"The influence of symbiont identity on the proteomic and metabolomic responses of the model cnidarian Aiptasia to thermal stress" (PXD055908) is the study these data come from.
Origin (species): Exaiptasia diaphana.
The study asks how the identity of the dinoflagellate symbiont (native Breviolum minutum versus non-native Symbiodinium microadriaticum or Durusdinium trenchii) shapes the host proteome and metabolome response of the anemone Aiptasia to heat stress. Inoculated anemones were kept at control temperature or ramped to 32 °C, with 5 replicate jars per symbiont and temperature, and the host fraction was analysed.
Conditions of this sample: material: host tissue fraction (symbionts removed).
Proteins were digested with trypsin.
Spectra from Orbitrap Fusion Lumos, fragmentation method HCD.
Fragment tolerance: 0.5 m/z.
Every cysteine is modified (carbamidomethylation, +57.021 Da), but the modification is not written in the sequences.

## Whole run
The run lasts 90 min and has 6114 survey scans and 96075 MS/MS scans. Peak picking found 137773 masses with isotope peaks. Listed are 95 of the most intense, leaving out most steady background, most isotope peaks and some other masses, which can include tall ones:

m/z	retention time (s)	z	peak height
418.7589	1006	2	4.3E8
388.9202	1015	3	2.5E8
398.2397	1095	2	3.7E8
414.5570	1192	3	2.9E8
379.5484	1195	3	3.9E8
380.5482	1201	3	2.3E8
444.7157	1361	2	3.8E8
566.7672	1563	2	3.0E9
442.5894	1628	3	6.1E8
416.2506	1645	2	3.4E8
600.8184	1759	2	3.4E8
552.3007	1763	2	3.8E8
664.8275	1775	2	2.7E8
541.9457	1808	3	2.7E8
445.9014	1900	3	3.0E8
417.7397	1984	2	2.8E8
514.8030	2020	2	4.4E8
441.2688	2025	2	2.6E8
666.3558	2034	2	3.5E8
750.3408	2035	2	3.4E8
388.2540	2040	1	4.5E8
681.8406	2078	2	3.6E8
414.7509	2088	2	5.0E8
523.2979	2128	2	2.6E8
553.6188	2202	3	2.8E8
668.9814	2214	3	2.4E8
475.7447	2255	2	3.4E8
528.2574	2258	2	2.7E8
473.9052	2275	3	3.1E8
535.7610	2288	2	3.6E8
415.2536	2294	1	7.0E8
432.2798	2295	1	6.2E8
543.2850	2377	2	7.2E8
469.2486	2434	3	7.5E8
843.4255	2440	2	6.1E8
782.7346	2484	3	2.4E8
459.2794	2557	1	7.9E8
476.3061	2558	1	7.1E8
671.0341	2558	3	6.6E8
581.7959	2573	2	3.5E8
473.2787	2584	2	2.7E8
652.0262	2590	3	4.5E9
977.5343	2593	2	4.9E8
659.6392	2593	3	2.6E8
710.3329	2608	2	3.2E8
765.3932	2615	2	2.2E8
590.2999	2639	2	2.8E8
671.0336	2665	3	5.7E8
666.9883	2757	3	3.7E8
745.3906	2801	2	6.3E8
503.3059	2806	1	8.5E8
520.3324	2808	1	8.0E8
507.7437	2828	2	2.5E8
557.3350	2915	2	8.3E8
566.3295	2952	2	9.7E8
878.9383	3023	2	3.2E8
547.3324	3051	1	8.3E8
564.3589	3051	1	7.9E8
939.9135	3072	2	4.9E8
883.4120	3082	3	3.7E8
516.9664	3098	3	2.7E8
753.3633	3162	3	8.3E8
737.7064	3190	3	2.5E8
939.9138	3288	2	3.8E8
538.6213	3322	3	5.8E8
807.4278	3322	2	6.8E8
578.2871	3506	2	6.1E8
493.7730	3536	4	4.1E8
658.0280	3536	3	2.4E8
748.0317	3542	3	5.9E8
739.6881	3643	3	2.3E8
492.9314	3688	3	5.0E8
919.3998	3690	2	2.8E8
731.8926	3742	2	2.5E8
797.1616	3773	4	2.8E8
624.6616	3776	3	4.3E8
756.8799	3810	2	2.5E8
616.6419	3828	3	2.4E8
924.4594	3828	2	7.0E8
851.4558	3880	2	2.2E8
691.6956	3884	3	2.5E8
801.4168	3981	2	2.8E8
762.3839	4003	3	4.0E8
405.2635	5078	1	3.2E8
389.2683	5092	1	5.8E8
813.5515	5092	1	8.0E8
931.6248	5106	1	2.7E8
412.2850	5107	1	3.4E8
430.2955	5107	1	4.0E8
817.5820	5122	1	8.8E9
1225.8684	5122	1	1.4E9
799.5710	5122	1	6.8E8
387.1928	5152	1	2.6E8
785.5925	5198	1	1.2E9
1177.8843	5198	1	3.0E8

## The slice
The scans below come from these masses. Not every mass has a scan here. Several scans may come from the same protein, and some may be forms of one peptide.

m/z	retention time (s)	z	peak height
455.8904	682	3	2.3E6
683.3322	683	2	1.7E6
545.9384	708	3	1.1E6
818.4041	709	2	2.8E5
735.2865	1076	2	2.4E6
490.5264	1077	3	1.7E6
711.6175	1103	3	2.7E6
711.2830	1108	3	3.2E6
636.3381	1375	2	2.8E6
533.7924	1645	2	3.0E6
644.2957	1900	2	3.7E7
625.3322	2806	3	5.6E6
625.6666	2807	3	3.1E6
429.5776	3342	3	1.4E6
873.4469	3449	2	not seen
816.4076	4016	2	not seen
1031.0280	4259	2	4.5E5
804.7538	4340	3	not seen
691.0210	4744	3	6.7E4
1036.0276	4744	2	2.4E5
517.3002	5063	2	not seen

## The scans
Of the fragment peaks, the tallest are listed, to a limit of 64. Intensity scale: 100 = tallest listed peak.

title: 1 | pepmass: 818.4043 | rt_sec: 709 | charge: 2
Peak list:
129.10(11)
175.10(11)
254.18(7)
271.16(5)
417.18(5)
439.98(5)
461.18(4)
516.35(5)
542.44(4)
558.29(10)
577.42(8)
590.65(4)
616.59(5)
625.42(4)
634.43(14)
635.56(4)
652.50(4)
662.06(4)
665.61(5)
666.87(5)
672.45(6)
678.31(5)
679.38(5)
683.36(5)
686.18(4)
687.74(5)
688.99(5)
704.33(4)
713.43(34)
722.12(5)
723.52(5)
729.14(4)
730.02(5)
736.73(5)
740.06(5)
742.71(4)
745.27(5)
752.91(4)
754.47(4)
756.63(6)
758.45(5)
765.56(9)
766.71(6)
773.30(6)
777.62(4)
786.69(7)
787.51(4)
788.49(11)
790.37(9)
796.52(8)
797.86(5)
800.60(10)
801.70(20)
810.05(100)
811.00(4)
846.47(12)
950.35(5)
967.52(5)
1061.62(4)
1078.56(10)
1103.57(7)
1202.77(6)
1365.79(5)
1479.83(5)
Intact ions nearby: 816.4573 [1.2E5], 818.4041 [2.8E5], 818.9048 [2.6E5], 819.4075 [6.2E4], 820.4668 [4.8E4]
Leading candidate: NRYVQECKPGQTR
Confidence: high
Lower-ranked matches: none found
Protein: UPAR/Ly6 domain-containing protein (A0A913X4Q8)
Fragment annotation:
175.10 → y1
254.18 → b2-17
271.16 → b2
417.18 → b3-17
461.18 → y4
516.35 → b4-17
558.29 → y5
683.36 → y11(2+)
773.30 → b6-17
790.37 → b6
846.47 → y7
950.35 → b7
1061.62 → b8-17
1078.56 → b8
1103.57 → y9
1202.77 → y10
1365.79 → y11

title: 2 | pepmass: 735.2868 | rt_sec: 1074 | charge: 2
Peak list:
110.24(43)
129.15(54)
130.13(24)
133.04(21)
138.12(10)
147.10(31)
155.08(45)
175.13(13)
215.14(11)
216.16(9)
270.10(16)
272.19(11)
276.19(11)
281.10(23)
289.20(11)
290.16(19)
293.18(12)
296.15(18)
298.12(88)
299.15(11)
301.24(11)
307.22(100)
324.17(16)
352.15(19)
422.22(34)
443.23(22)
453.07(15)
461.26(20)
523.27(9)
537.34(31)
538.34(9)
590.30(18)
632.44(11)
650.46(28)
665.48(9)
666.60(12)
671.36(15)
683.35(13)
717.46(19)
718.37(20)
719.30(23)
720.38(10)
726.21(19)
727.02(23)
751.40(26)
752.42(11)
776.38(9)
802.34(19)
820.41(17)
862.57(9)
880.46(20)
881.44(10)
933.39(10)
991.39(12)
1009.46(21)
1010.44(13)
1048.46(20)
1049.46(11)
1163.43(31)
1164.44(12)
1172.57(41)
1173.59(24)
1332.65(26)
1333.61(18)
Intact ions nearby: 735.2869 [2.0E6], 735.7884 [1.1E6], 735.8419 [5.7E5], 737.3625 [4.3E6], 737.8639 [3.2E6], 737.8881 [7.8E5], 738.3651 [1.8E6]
Leading candidate: HCYEETLDDCK
Confidence: high
Lower-ranked matches: none found
Protein: UPAR/Ly6 domain-containing protein (A0A913X4Q8)
Fragment annotation:
129.15 → y1-18
147.10 → y1
270.10 → a2
289.20 → y2-18
290.16 → y2-17
298.12 → b2
307.22 → y2
422.22 → y3
443.23 → b3-18
461.26 → b3
537.34 → y4
538.34 → y4 iso1
590.30 → b4
650.46 → y5
719.30 → b5
720.38 → b5 iso1
726.21 → precursor-18(2+)
751.40 → y6
752.42 → y6 iso1
802.34 → b6-18
820.41 → b6
880.46 → y7
881.44 → y7 iso1
933.39 → b7
1009.46 → y8
1010.44 → y8 iso1
1048.46 → b8
1049.46 → b8 iso1
1163.43 → b9
1164.44 → b9 iso1
1172.57 → y9
1173.59 → y9 iso1
1332.65 → y10
1333.61 → y10 iso1

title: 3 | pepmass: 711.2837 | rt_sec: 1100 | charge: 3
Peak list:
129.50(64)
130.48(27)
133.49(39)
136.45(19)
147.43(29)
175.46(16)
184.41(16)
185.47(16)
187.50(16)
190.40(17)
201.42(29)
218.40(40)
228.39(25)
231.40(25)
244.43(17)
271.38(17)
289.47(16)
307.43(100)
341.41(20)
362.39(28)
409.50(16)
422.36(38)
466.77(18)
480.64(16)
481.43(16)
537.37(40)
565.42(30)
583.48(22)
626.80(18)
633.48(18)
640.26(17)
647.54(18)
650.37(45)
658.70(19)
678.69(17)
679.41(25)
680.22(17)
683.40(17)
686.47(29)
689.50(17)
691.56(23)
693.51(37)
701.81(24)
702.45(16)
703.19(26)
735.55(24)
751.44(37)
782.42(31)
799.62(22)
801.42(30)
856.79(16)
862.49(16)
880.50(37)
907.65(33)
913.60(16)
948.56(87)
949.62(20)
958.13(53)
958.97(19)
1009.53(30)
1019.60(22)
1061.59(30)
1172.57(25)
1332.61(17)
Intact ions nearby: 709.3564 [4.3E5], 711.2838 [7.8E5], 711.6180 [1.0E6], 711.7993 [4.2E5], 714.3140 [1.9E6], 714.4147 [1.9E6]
Relative to scan 2, this peptide measures about 662.27 Da heavier. Shared peaks include scan 2's y3, y4, y5, y6, y7, y8, y9 and y10.
Leading candidate: GCTTDKHCYEETLDDCK
Confidence: high
Lower-ranked matches: none found
Protein: UPAR/Ly6 domain-containing protein (A0A913X4Q8)
Fragment annotation:
307.43 → y2
422.36 → y3
537.37 → y4
626.80 → b10(2+)
650.37 → y5
691.56 → b11(2+)
735.55 → y11(2+)
751.44 → y6
782.42 → b7-18
799.62 → y12(2+)
862.49 → y7-18
880.50 → y7
907.65 → y14(2+)
913.60 → b15(2+)
958.13 → y15(2+)
1009.53 → y8
1172.57 → y9
1332.61 → y10

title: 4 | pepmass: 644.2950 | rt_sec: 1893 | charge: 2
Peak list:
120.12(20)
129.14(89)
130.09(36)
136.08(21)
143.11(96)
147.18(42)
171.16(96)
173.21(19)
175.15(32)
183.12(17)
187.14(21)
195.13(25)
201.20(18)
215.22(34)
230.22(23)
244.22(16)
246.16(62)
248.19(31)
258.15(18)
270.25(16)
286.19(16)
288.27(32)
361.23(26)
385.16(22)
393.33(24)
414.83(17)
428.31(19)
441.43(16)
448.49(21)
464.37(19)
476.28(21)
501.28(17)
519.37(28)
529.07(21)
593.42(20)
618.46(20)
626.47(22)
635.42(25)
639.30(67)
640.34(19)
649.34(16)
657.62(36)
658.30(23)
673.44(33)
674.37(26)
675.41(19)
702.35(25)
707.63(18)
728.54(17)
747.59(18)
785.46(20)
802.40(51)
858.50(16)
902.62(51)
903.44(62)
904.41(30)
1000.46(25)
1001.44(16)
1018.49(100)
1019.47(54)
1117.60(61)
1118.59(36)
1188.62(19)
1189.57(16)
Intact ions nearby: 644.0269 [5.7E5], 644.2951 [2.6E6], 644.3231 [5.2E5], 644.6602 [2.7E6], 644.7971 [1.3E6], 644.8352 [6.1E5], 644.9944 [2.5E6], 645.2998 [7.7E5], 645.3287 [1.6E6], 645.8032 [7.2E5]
Leading candidate: VAVDTYYDDAR
Confidence: high
Lower-ranked matches: none found
Protein: UPAR/Ly6 domain-containing protein (A0A913X4Q8)
Fragment annotation:
136.08 → imm Y
143.11 → a2
171.16 → b2
175.15 → y1
246.16 → y2
270.25 → b3
361.23 → y3
385.16 → b4
476.28 → y4
635.42 → precursor-18(2+)
639.30 → y5
640.34 → y5 iso1
649.34 → b6
802.40 → y6
903.44 → y7
904.41 → y7 iso1
1000.46 → y8-18
1018.49 → y8
1019.47 → y8 iso1
1117.60 → y9
1118.59 → y9 iso1
1188.62 → y10
1189.57 → y10 iso1

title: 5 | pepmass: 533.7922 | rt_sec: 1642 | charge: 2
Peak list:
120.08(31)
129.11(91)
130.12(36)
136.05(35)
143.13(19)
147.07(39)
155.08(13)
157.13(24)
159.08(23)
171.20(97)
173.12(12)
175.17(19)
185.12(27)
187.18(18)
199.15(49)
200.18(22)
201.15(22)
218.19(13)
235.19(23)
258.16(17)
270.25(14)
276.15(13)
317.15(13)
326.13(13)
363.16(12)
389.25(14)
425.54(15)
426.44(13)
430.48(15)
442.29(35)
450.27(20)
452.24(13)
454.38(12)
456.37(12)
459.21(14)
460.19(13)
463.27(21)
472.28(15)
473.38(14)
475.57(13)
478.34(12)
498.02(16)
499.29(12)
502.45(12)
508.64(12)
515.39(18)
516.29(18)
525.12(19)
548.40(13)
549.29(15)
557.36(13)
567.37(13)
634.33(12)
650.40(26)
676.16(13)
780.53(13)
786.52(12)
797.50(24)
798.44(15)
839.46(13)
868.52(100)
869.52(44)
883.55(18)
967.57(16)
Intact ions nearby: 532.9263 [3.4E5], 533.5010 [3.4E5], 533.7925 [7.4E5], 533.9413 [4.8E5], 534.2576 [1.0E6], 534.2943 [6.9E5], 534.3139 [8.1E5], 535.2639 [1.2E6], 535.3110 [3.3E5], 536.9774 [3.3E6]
Leading candidate: VVAFTVSSEK
Confidence: high
Lower-ranked matches: none found
Protein: COMM domain-containing protein (A0A913Y3Y2)
Fragment annotation:
120.08 → imm F
129.11 → y1-18
147.07 → y1
171.20 → a2
199.15 → b2
258.16 → y2-18
270.25 → b3
276.15 → y2
363.16 → y3
389.25 → a4
450.27 → y4
525.12 → precursor-18(2+)
549.29 → y5
650.40 → y6
797.50 → y7
798.44 → y7 iso1
868.52 → y8
869.52 → y8 iso1
967.57 → y9

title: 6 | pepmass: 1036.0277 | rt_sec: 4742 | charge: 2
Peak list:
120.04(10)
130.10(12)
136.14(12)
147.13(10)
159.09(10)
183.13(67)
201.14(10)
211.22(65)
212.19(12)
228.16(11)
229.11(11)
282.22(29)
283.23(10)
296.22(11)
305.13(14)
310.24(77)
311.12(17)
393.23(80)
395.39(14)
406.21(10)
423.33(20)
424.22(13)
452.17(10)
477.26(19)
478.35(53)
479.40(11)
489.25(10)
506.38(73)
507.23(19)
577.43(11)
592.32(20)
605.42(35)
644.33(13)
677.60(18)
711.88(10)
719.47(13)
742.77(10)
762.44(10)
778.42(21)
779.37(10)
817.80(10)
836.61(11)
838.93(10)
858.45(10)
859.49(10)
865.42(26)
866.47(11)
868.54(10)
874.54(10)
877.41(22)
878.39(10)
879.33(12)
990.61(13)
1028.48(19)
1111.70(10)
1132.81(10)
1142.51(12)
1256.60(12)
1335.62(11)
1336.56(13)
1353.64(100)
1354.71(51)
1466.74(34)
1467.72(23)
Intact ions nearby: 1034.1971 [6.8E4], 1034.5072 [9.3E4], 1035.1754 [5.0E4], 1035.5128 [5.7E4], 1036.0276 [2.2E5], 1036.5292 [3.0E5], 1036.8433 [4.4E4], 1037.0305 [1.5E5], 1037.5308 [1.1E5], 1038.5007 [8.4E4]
Leading candidate: [-17.0265]-QAIPLVLPNNYSWDATTGK
Confidence: high
Lower-ranked matches: none found
Protein: GB1/RHD3-type G domain-containing protein (A0A913Y4C6)
Fragment annotation:
130.10 → y1-17
136.14 → imm Y
147.13 → y1
159.09 → imm W
183.13 → b2
296.22 → b3
305.13 → y3
393.23 → b4
406.21 → y4
477.26 → y5
478.35 → a5
489.25 → b5-17
506.38 → b5
507.23 → b5 iso1
577.43 → a6
592.32 → y6
605.42 → b6
677.60 → y12(2+)
778.42 → y7
779.37 → y7 iso1
865.42 → y8
866.47 → y8 iso1
1028.48 → y9
1142.51 → y10
1256.60 → y11
1335.62 → y12-18
1353.64 → y12
1354.71 → y12 iso1
1466.74 → y13
1467.72 → y13 iso1

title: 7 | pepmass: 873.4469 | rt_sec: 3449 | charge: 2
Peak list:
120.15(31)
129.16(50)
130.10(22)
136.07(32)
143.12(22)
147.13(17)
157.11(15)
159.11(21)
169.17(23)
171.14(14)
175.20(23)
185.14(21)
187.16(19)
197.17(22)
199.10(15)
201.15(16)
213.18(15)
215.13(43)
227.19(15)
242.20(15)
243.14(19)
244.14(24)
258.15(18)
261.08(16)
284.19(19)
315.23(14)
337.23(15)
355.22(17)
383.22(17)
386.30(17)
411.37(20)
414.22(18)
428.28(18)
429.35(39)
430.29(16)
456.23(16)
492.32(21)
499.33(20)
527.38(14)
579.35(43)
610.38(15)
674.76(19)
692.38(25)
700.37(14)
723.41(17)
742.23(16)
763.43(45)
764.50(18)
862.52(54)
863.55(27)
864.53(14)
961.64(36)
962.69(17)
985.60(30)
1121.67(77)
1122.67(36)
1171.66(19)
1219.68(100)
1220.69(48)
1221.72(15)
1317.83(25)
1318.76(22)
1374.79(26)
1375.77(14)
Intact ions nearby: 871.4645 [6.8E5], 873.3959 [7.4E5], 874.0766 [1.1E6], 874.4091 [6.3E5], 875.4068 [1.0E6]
Leading candidate: EIEGPVCVVAISGPYR
Confidence: high
Lower-ranked matches: none found
Protein: GB1/RHD3-type G domain-containing protein (A0A913Y4C6)
Fragment annotation:
136.07 → imm Y
157.11 → y1-18
175.20 → y1
215.13 → a2
243.14 → b2
429.35 → b4
430.29 → b4 iso1
492.32 → y4
579.35 → y5
692.38 → y6
763.43 → y7
764.50 → y7 iso1
862.52 → y8
863.55 → y8 iso1
961.64 → y9
962.69 → y9 iso1
1121.67 → y10
1122.67 → y10 iso1
1220.69 → y11
1221.72 → y11 iso1
1317.83 → y12
1318.76 → y12 iso1
1374.79 → y13
1375.77 → y13 iso1

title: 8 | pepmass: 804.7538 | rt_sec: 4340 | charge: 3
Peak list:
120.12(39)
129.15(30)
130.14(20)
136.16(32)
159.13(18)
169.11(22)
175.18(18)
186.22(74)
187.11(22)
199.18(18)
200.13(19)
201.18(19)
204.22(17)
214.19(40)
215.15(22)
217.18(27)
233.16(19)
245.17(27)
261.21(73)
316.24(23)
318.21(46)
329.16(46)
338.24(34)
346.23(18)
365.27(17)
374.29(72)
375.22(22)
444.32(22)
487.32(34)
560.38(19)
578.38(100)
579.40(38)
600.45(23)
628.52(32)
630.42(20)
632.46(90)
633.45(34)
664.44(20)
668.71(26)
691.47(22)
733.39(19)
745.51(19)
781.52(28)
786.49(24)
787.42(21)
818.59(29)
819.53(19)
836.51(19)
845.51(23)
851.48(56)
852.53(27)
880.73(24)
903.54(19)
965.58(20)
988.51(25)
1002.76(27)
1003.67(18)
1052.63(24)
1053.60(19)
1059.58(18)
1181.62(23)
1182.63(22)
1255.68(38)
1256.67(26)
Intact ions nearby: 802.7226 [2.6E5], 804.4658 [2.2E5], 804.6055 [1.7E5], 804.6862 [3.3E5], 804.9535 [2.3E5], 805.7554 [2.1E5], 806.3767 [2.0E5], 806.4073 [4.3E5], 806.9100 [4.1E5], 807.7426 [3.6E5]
Leading candidate: [-17.0265]-QLLAPFAQAYAPVAHPYGYVPR
Confidence: high
Lower-ranked matches: none found
Protein: Uncharacterized protein (A0A913WR13)
Fragment annotation:
120.12 → imm F
136.16 → imm Y
175.18 → y1
186.22 → y3(2+)
338.24 → b3
628.52 → y11(2+)
745.51 → y13(2+)
851.48 → y7
880.73 → y16(2+)
988.51 → y8
1002.76 → y18(2+)
1059.58 → y9
1255.68 → y11
1256.67 → y11 iso1

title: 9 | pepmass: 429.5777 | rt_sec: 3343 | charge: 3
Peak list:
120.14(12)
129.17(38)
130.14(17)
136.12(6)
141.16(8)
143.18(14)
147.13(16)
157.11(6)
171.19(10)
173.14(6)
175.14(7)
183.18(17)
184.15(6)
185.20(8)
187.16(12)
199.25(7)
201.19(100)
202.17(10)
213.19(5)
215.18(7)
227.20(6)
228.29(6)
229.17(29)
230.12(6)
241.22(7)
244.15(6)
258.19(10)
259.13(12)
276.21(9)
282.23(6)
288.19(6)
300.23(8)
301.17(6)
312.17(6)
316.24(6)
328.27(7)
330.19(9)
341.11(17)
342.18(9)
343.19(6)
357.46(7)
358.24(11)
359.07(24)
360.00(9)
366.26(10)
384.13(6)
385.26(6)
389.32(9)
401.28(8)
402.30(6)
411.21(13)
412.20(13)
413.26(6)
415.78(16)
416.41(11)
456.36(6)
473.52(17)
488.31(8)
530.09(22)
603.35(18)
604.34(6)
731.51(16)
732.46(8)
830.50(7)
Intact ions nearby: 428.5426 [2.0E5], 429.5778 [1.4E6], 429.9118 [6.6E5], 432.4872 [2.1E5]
Leading candidate: DLLDVKDVLEK
Confidence: high
Lower-ranked matches: none found
Protein: GrpE protein homolog (A0A913XN14)
Fragment annotation:
129.17 → y1-18
147.13 → y1
201.19 → a2
229.17 → b2
258.19 → y2-18
259.13 → y2-17
276.21 → y2
366.26 → y6(2+)
389.32 → y3
415.78 → y7(2+)
473.52 → y8(2+)
488.31 → y4
530.09 → y9(2+)
603.35 → y5
604.34 → y5 iso1
731.51 → y6
732.46 → y6 iso1
830.50 → y7

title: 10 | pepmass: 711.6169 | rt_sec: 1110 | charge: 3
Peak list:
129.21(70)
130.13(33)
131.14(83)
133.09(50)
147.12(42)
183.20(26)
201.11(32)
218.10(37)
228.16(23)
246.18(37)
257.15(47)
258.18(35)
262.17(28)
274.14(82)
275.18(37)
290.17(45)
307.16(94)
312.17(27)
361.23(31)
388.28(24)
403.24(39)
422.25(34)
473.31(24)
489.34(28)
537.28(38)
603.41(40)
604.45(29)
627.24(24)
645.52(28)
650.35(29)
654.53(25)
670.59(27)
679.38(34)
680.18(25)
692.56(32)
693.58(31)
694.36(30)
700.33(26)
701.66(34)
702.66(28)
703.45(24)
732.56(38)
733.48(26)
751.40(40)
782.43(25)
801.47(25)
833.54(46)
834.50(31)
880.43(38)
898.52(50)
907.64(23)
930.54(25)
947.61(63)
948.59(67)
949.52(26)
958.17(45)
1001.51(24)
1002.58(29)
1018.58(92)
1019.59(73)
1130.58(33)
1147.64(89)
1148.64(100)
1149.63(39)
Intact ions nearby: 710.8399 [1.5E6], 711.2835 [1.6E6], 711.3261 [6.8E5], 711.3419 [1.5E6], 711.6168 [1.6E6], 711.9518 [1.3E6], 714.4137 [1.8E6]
Leading candidate: GCTTDKHCYEETLDDCK picked at isotope +1
Confidence: high
Lower-ranked matches: none found
Protein: UPAR/Ly6 domain-containing protein (A0A913X4Q8)
Fragment annotation:
147.12 → y1
218.10 → b2
307.16 → y2
422.25 → y3
537.28 → y4
627.24 → b10(2+)
650.35 → y5
692.56 → y16(3+)
751.40 → y6
782.43 → b7-18
880.43 → y7
907.64 → y14(2+)
958.17 → y15(2+)

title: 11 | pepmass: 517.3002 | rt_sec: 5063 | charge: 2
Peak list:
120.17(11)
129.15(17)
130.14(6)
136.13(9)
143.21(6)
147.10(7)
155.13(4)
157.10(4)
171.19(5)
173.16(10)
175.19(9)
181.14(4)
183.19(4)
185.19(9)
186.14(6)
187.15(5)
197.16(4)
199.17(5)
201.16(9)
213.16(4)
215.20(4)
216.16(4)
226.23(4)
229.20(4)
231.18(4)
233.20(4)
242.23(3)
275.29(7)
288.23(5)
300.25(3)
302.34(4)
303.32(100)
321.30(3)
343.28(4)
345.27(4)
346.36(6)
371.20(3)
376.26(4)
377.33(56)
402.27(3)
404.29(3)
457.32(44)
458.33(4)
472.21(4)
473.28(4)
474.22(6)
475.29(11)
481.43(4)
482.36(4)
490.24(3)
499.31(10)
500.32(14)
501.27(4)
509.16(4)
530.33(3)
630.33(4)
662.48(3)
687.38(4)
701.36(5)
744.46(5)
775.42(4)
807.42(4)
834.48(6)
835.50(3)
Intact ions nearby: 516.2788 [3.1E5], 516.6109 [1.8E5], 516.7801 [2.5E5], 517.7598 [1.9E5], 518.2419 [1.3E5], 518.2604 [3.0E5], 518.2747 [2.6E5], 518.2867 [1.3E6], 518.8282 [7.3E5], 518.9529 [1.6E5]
Leading candidate: no reliable match

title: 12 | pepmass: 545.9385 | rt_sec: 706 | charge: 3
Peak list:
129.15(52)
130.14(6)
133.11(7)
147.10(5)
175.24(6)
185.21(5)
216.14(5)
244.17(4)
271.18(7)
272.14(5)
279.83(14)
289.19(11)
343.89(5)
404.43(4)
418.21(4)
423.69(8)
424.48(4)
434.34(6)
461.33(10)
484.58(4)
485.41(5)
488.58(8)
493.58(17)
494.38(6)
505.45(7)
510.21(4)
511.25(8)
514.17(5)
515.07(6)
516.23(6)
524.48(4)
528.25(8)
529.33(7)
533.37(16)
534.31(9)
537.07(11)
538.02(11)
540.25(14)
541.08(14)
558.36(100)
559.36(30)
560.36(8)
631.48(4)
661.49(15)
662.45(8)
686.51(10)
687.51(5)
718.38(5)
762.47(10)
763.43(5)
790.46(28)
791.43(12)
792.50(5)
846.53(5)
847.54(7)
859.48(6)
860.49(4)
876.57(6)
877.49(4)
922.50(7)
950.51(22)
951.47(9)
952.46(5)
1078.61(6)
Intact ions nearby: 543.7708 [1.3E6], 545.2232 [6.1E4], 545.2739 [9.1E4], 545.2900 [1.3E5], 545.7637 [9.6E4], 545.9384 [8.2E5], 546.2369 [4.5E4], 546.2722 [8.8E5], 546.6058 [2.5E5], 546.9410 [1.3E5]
The same neutral mass as scan 1, in a different charge state and at about the same time. The peaks in common include that scan's b2, b6, b7, b8, y1, y4, y5 and y7.
Leading candidate: NRYVQECKPGQTR
Confidence: high
Lower-ranked matches: none found
Protein: UPAR/Ly6 domain-containing protein (A0A913X4Q8)
Fragment annotation:
175.24 → y1
271.18 → b2
279.83 → y5(2+)
343.89 → y6(2+)
404.43 → y3
423.69 → y7(2+)
434.34 → b3
461.33 → y4
488.58 → y8(2+)
533.37 → b4
558.36 → y5
559.36 → y5 iso1
661.49 → b5
662.45 → b5 iso1
686.51 → y6
687.51 → y6 iso1
790.46 → b6
791.43 → b6 iso1
846.53 → y7
950.51 → b7
951.47 → b7 iso1
1078.61 → b8

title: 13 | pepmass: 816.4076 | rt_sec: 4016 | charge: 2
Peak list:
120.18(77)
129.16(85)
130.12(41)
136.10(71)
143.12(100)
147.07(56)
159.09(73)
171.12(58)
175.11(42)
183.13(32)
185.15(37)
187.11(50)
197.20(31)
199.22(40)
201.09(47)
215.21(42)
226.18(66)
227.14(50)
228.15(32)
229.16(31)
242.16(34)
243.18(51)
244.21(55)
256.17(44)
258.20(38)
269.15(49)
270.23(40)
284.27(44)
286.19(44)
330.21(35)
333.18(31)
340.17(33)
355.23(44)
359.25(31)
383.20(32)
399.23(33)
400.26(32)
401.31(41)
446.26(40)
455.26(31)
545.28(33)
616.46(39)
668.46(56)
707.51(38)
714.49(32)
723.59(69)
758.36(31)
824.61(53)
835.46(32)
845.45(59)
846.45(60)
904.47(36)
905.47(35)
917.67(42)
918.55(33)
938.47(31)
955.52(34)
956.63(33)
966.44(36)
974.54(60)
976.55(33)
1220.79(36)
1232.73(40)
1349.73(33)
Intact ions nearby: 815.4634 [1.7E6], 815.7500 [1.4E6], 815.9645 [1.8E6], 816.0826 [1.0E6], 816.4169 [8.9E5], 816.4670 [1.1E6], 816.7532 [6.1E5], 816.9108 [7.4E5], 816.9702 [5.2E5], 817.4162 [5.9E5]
Leading candidate: none found

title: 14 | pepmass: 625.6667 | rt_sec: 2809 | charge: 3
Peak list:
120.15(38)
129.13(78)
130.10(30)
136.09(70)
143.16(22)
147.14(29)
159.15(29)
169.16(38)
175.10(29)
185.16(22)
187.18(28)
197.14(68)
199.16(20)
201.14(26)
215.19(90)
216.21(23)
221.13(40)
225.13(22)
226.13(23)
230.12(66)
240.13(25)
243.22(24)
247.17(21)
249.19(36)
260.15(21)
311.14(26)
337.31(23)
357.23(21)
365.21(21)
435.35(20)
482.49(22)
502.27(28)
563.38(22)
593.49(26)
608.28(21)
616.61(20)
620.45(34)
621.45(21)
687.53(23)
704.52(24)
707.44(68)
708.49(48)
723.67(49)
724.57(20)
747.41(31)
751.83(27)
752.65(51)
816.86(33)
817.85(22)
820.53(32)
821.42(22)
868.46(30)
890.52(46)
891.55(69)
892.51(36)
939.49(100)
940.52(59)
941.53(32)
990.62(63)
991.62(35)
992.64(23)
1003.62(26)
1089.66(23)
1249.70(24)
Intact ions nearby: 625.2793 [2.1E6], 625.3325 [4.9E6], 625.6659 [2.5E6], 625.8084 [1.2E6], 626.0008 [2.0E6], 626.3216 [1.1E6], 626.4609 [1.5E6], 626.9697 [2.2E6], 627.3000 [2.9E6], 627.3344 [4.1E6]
Leading candidate: EIEGPVCVVAISGPYRK picked at isotope +1
Confidence: high
Lower-ranked matches: none found
Protein: GB1/RHD3-type G domain-containing protein (A0A913Y4C6)
Fragment annotation:
129.13 → y1-18
136.09 → imm Y
147.14 → y1
215.19 → a2
225.13 → b2-18
243.22 → b2
563.38 → y4
616.61 → y11-18(2+)
620.45 → y5
707.44 → y6
723.67 → y13(2+)
751.83 → y14(2+)
816.86 → y15(2+)
820.53 → y7
891.55 → y8
892.51 → y8 iso1
990.62 → y9
991.62 → y9 iso1
1089.66 → y10
1249.70 → y11

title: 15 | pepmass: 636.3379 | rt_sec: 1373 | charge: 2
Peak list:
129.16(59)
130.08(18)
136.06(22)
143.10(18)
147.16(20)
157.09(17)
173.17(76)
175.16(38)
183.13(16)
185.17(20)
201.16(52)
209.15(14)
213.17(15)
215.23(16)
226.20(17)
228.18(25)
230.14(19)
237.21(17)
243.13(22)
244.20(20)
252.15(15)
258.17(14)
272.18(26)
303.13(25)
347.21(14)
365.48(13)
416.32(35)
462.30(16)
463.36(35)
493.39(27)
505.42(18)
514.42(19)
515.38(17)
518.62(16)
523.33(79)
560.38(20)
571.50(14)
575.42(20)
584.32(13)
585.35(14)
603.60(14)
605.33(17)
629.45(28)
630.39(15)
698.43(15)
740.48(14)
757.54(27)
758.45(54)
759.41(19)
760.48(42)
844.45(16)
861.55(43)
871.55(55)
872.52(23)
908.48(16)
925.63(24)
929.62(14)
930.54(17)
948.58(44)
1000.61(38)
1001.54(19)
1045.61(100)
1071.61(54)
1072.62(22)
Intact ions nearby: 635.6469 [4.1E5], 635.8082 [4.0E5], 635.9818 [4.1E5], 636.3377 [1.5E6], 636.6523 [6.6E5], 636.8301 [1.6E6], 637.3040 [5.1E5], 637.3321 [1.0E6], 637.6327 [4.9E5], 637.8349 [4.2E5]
Leading candidate: SLAENQNVIQR
Confidence: high
Lower-ranked matches: none found
Protein: GrpE protein homolog (A0A913XN14)
Fragment annotation:
157.09 → y1-18
173.17 → a2
175.16 → y1
183.13 → b2-18
201.16 → b2
272.18 → b3
303.13 → y2
416.32 → y3
629.45 → y5
630.39 → y5 iso1
740.48 → y6-17 or b7-17
757.54 → y6
871.55 → y7
872.52 → y7 iso1
1000.61 → y8
1001.54 → y8 iso1
1071.61 → y9
1072.62 → y9 iso1

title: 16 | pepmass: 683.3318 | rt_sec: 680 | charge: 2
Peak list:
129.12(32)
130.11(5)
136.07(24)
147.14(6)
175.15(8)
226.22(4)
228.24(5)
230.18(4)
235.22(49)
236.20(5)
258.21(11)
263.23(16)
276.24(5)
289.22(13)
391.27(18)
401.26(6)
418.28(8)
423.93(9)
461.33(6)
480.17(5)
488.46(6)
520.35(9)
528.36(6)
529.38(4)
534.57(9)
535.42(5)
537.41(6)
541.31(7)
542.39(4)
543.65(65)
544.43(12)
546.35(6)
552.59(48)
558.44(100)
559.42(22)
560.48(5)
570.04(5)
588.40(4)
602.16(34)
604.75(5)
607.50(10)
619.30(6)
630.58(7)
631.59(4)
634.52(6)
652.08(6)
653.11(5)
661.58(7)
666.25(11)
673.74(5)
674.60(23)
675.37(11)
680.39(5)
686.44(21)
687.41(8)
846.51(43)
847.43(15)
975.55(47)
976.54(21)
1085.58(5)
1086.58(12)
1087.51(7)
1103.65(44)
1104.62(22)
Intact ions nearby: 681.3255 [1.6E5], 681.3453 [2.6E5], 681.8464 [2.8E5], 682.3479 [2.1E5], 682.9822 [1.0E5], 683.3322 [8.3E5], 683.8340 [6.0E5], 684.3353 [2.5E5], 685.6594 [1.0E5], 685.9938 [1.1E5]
Relative to scan 12, the neutral mass is about 270.14 Da lighter. The peaks in common include scan 12's y1, y4, y5, y6, y7, y7(2+) and y8(2+). Shifted by that mass: that scan's b4 to 263.23 (b2 here), b5 to 391.27 (b3 here), b6 to 520.35 (b4 here), b7 to 680.39 (b5 here).
Leading candidate: YVQECKPGQTR
Confidence: high
Lower-ranked matches: none found
Protein: UPAR/Ly6 domain-containing protein (A0A913X4Q8)
Fragment annotation:
175.15 → y1
235.22 → a2
258.21 → y2-18
263.23 → b2
276.24 → y2
391.27 → b3
423.93 → y7(2+)
461.33 → y4
488.46 → y8(2+)
520.35 → b4
541.31 → y5-17
552.59 → y9(2+)
558.44 → y5
559.42 → y5 iso1
602.16 → y10(2+)
674.60 → precursor-18(2+)
680.39 → b5
686.44 → y6
687.41 → y6 iso1
846.51 → y7
847.43 → y7 iso1
975.55 → y8
976.54 → y8 iso1
1085.58 → y9-18
1086.58 → y9-17
1087.51 → y9-17 iso1
1103.65 → y9
1104.62 → y9 iso1

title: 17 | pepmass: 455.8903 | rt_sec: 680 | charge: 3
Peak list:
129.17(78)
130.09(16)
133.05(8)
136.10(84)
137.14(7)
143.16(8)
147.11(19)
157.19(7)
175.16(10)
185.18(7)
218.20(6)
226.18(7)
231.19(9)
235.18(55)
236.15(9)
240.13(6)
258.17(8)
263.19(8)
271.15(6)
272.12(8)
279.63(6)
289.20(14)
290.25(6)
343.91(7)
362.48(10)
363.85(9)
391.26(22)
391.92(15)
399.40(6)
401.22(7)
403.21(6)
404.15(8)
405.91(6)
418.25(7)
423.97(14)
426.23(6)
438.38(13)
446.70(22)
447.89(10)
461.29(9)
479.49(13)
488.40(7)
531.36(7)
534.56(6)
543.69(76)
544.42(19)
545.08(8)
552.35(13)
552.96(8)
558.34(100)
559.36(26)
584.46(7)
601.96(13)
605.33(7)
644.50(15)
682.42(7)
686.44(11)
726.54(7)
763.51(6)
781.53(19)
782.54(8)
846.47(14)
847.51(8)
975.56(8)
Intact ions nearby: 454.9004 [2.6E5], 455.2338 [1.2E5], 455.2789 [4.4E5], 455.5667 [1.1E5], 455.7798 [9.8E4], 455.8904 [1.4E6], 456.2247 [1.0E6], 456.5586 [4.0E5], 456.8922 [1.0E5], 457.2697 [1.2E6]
The same neutral mass as scan 16, in a different charge state and at about the same time. The peaks in common include scan 16's y5, y6, y7, y7(2+), y8, y8(2+), y9(2+) and y10(2+).
Leading candidate: YVQECKPGQTR
Confidence: high
Lower-ranked matches: none found
Protein: UPAR/Ly6 domain-containing protein (A0A913X4Q8)
Fragment annotation:
136.10 → imm Y
157.19 → y1-18
175.16 → y1
231.19 → y4(2+)
235.18 → a2
258.17 → y2-18
263.19 → b2
279.63 → y5(2+)
343.91 → y6(2+)
391.26 → b3
404.15 → y3
423.97 → y7(2+)
461.29 → y4
479.49 → y8-18(2+)
488.40 → y8(2+)
552.35 → y9(2+)
558.34 → y5
559.36 → y5 iso1
601.96 → y10(2+)
686.44 → y6
846.47 → y7
847.51 → y7 iso1
975.56 → y8

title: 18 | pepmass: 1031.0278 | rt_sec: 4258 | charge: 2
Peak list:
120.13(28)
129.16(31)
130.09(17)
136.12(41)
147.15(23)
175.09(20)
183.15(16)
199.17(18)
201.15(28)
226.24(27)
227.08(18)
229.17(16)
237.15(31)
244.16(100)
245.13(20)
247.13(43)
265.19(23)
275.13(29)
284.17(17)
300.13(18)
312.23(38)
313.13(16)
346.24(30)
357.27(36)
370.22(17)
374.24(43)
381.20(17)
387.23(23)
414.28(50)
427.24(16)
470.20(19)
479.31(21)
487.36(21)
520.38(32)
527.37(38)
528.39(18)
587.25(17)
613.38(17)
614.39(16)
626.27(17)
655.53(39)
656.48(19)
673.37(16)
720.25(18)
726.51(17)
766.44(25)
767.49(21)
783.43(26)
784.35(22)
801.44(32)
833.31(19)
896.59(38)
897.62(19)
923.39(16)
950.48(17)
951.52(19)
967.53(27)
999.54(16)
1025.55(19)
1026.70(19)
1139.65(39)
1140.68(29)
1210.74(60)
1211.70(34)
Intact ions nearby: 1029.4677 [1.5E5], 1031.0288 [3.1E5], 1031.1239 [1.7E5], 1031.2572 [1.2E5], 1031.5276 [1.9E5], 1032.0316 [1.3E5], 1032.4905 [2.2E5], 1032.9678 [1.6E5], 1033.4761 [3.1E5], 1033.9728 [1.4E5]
Leading candidate: YTVDGDSLANELQQLGLPK
Confidence: high
Lower-ranked matches: none found
Protein: COMM domain-containing protein (A0A913Y3Y2)
Fragment annotation:
129.16 → y1-18
147.15 → y1
226.24 → y2-18
237.15 → a2
244.16 → y2
247.13 → b2-18
265.19 → b2
346.24 → b3-18
357.27 → y3
414.28 → y4
479.31 → b4
527.37 → y5
528.39 → y5 iso1
655.53 → y6
656.48 → y6 iso1
720.25 → b7-18
766.44 → y7-17
783.43 → y7
833.31 → b8-18
896.59 → y8
897.62 → y8 iso1
1025.55 → y9
1139.65 → y10
1140.68 → y10 iso1
1210.74 → y11
1211.70 → y11 iso1

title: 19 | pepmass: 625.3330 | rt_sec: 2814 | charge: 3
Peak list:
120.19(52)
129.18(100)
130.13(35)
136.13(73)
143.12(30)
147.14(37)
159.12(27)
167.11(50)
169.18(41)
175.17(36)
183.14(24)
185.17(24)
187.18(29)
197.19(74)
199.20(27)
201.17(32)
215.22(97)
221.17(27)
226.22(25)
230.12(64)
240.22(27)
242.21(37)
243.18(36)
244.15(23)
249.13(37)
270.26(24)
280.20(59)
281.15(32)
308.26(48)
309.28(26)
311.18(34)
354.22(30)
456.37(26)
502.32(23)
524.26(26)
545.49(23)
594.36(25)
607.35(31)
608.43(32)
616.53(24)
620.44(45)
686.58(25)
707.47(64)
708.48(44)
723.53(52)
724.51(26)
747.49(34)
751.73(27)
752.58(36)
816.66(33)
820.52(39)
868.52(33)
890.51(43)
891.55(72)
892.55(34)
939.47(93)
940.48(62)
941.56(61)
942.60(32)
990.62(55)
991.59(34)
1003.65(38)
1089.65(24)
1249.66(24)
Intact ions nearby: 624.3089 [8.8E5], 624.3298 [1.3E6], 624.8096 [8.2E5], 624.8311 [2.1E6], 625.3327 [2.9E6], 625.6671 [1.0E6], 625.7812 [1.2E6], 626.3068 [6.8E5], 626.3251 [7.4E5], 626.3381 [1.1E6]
Relative to scan 7, the neutral mass is about 128.10 Da heavier. Moved by the same mass: that scan's y4 to 620.44 (y5 here), y5 to 707.47 (y6 here), y6 to 820.52 (y7 here), y7 to 891.55 (y8 here), y8 to 990.62 (y9 here).
Leading candidate: EIEGPVCVVAISGPYRK
Confidence: high
Lower-ranked matches: none found
Protein: GB1/RHD3-type G domain-containing protein (A0A913Y4C6)
Fragment annotation:
129.18 → y1-18
136.13 → imm Y
147.14 → y1
215.22 → a2
354.22 → b3-18 or y6(2+)
545.49 → y10(2+)
607.35 → b6-18
616.53 → y11-18(2+)
620.44 → y5
707.47 → y6
723.53 → y13(2+)
751.73 → y14(2+)
816.66 → y15(2+)
820.52 → y7
891.55 → y8
892.55 → y8 iso1
990.62 → y9
991.59 → y9 iso1
1089.65 → y10
1249.66 → y11

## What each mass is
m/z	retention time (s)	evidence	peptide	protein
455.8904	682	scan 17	YVQECKPGQTR	UPAR/Ly6 domain-containing protein (A0A913X4Q8)
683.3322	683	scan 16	YVQECKPGQTR	UPAR/Ly6 domain-containing protein (A0A913X4Q8)
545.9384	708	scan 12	NRYVQECKPGQTR	UPAR/Ly6 domain-containing protein (A0A913X4Q8)
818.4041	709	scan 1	NRYVQECKPGQTR	UPAR/Ly6 domain-containing protein (A0A913X4Q8)
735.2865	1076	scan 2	HCYEETLDDCK	UPAR/Ly6 domain-containing protein (A0A913X4Q8)
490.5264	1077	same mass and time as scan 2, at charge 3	HCYEETLDDCK	UPAR/Ly6 domain-containing protein (A0A913X4Q8)
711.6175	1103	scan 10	GCTTDKHCYEETLDDCK picked at isotope +1	UPAR/Ly6 domain-containing protein (A0A913X4Q8)
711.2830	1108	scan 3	GCTTDKHCYEETLDDCK	UPAR/Ly6 domain-containing protein (A0A913X4Q8)
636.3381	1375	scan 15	SLAENQNVIQR	GrpE protein homolog (A0A913XN14)
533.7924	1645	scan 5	VVAFTVSSEK	COMM domain-containing protein (A0A913Y3Y2)
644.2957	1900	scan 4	VAVDTYYDDAR	UPAR/Ly6 domain-containing protein (A0A913X4Q8)
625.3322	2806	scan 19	EIEGPVCVVAISGPYRK	GB1/RHD3-type G domain-containing protein (A0A913Y4C6)
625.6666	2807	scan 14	EIEGPVCVVAISGPYRK picked at isotope +1	GB1/RHD3-type G domain-containing protein (A0A913Y4C6)
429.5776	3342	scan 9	DLLDVKDVLEK	GrpE protein homolog (A0A913XN14)
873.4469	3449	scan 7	EIEGPVCVVAISGPYR	GB1/RHD3-type G domain-containing protein (A0A913Y4C6)
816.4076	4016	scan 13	unlabelled	-
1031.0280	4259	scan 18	YTVDGDSLANELQQLGLPK	COMM domain-containing protein (A0A913Y3Y2)
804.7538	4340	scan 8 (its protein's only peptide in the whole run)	[-17.0265]-QLLAPFAQAYAPVAHPYGYVPR	Uncharacterized protein (A0A913WR13) (rests on one peptide)
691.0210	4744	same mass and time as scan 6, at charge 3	[-17.0265]-QAIPLVLPNNYSWDATTGK	GB1/RHD3-type G domain-containing protein (A0A913Y4C6)
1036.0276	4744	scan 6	[-17.0265]-QAIPLVLPNNYSWDATTGK	GB1/RHD3-type G domain-containing protein (A0A913Y4C6)
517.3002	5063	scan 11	unlabelled	-

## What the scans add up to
- Scans 1, 2, 3, 4, 10, 12, 16 and 17: 5 peptides of UPAR/Ly6 domain-containing protein (A0A913X4Q8). These scans cover residues 38-50, 54-64 and 71-87 of its 132 residues.
- Scans 5 and 18: 2 peptides of COMM domain-containing protein (A0A913Y3Y2). These scans cover residues 82-100 and 171-180 of its 199 residues.
- Scans 6, 7, 14 and 19: 3 peptides of GB1/RHD3-type G domain-containing protein (A0A913Y4C6). These scans cover residues 8-26 and 49-65 of its 384 residues.
- Scans 9 and 15: 2 peptides of GrpE protein homolog (A0A913XN14). These scans cover residues 94-104 and 123-133 of its 228 residues.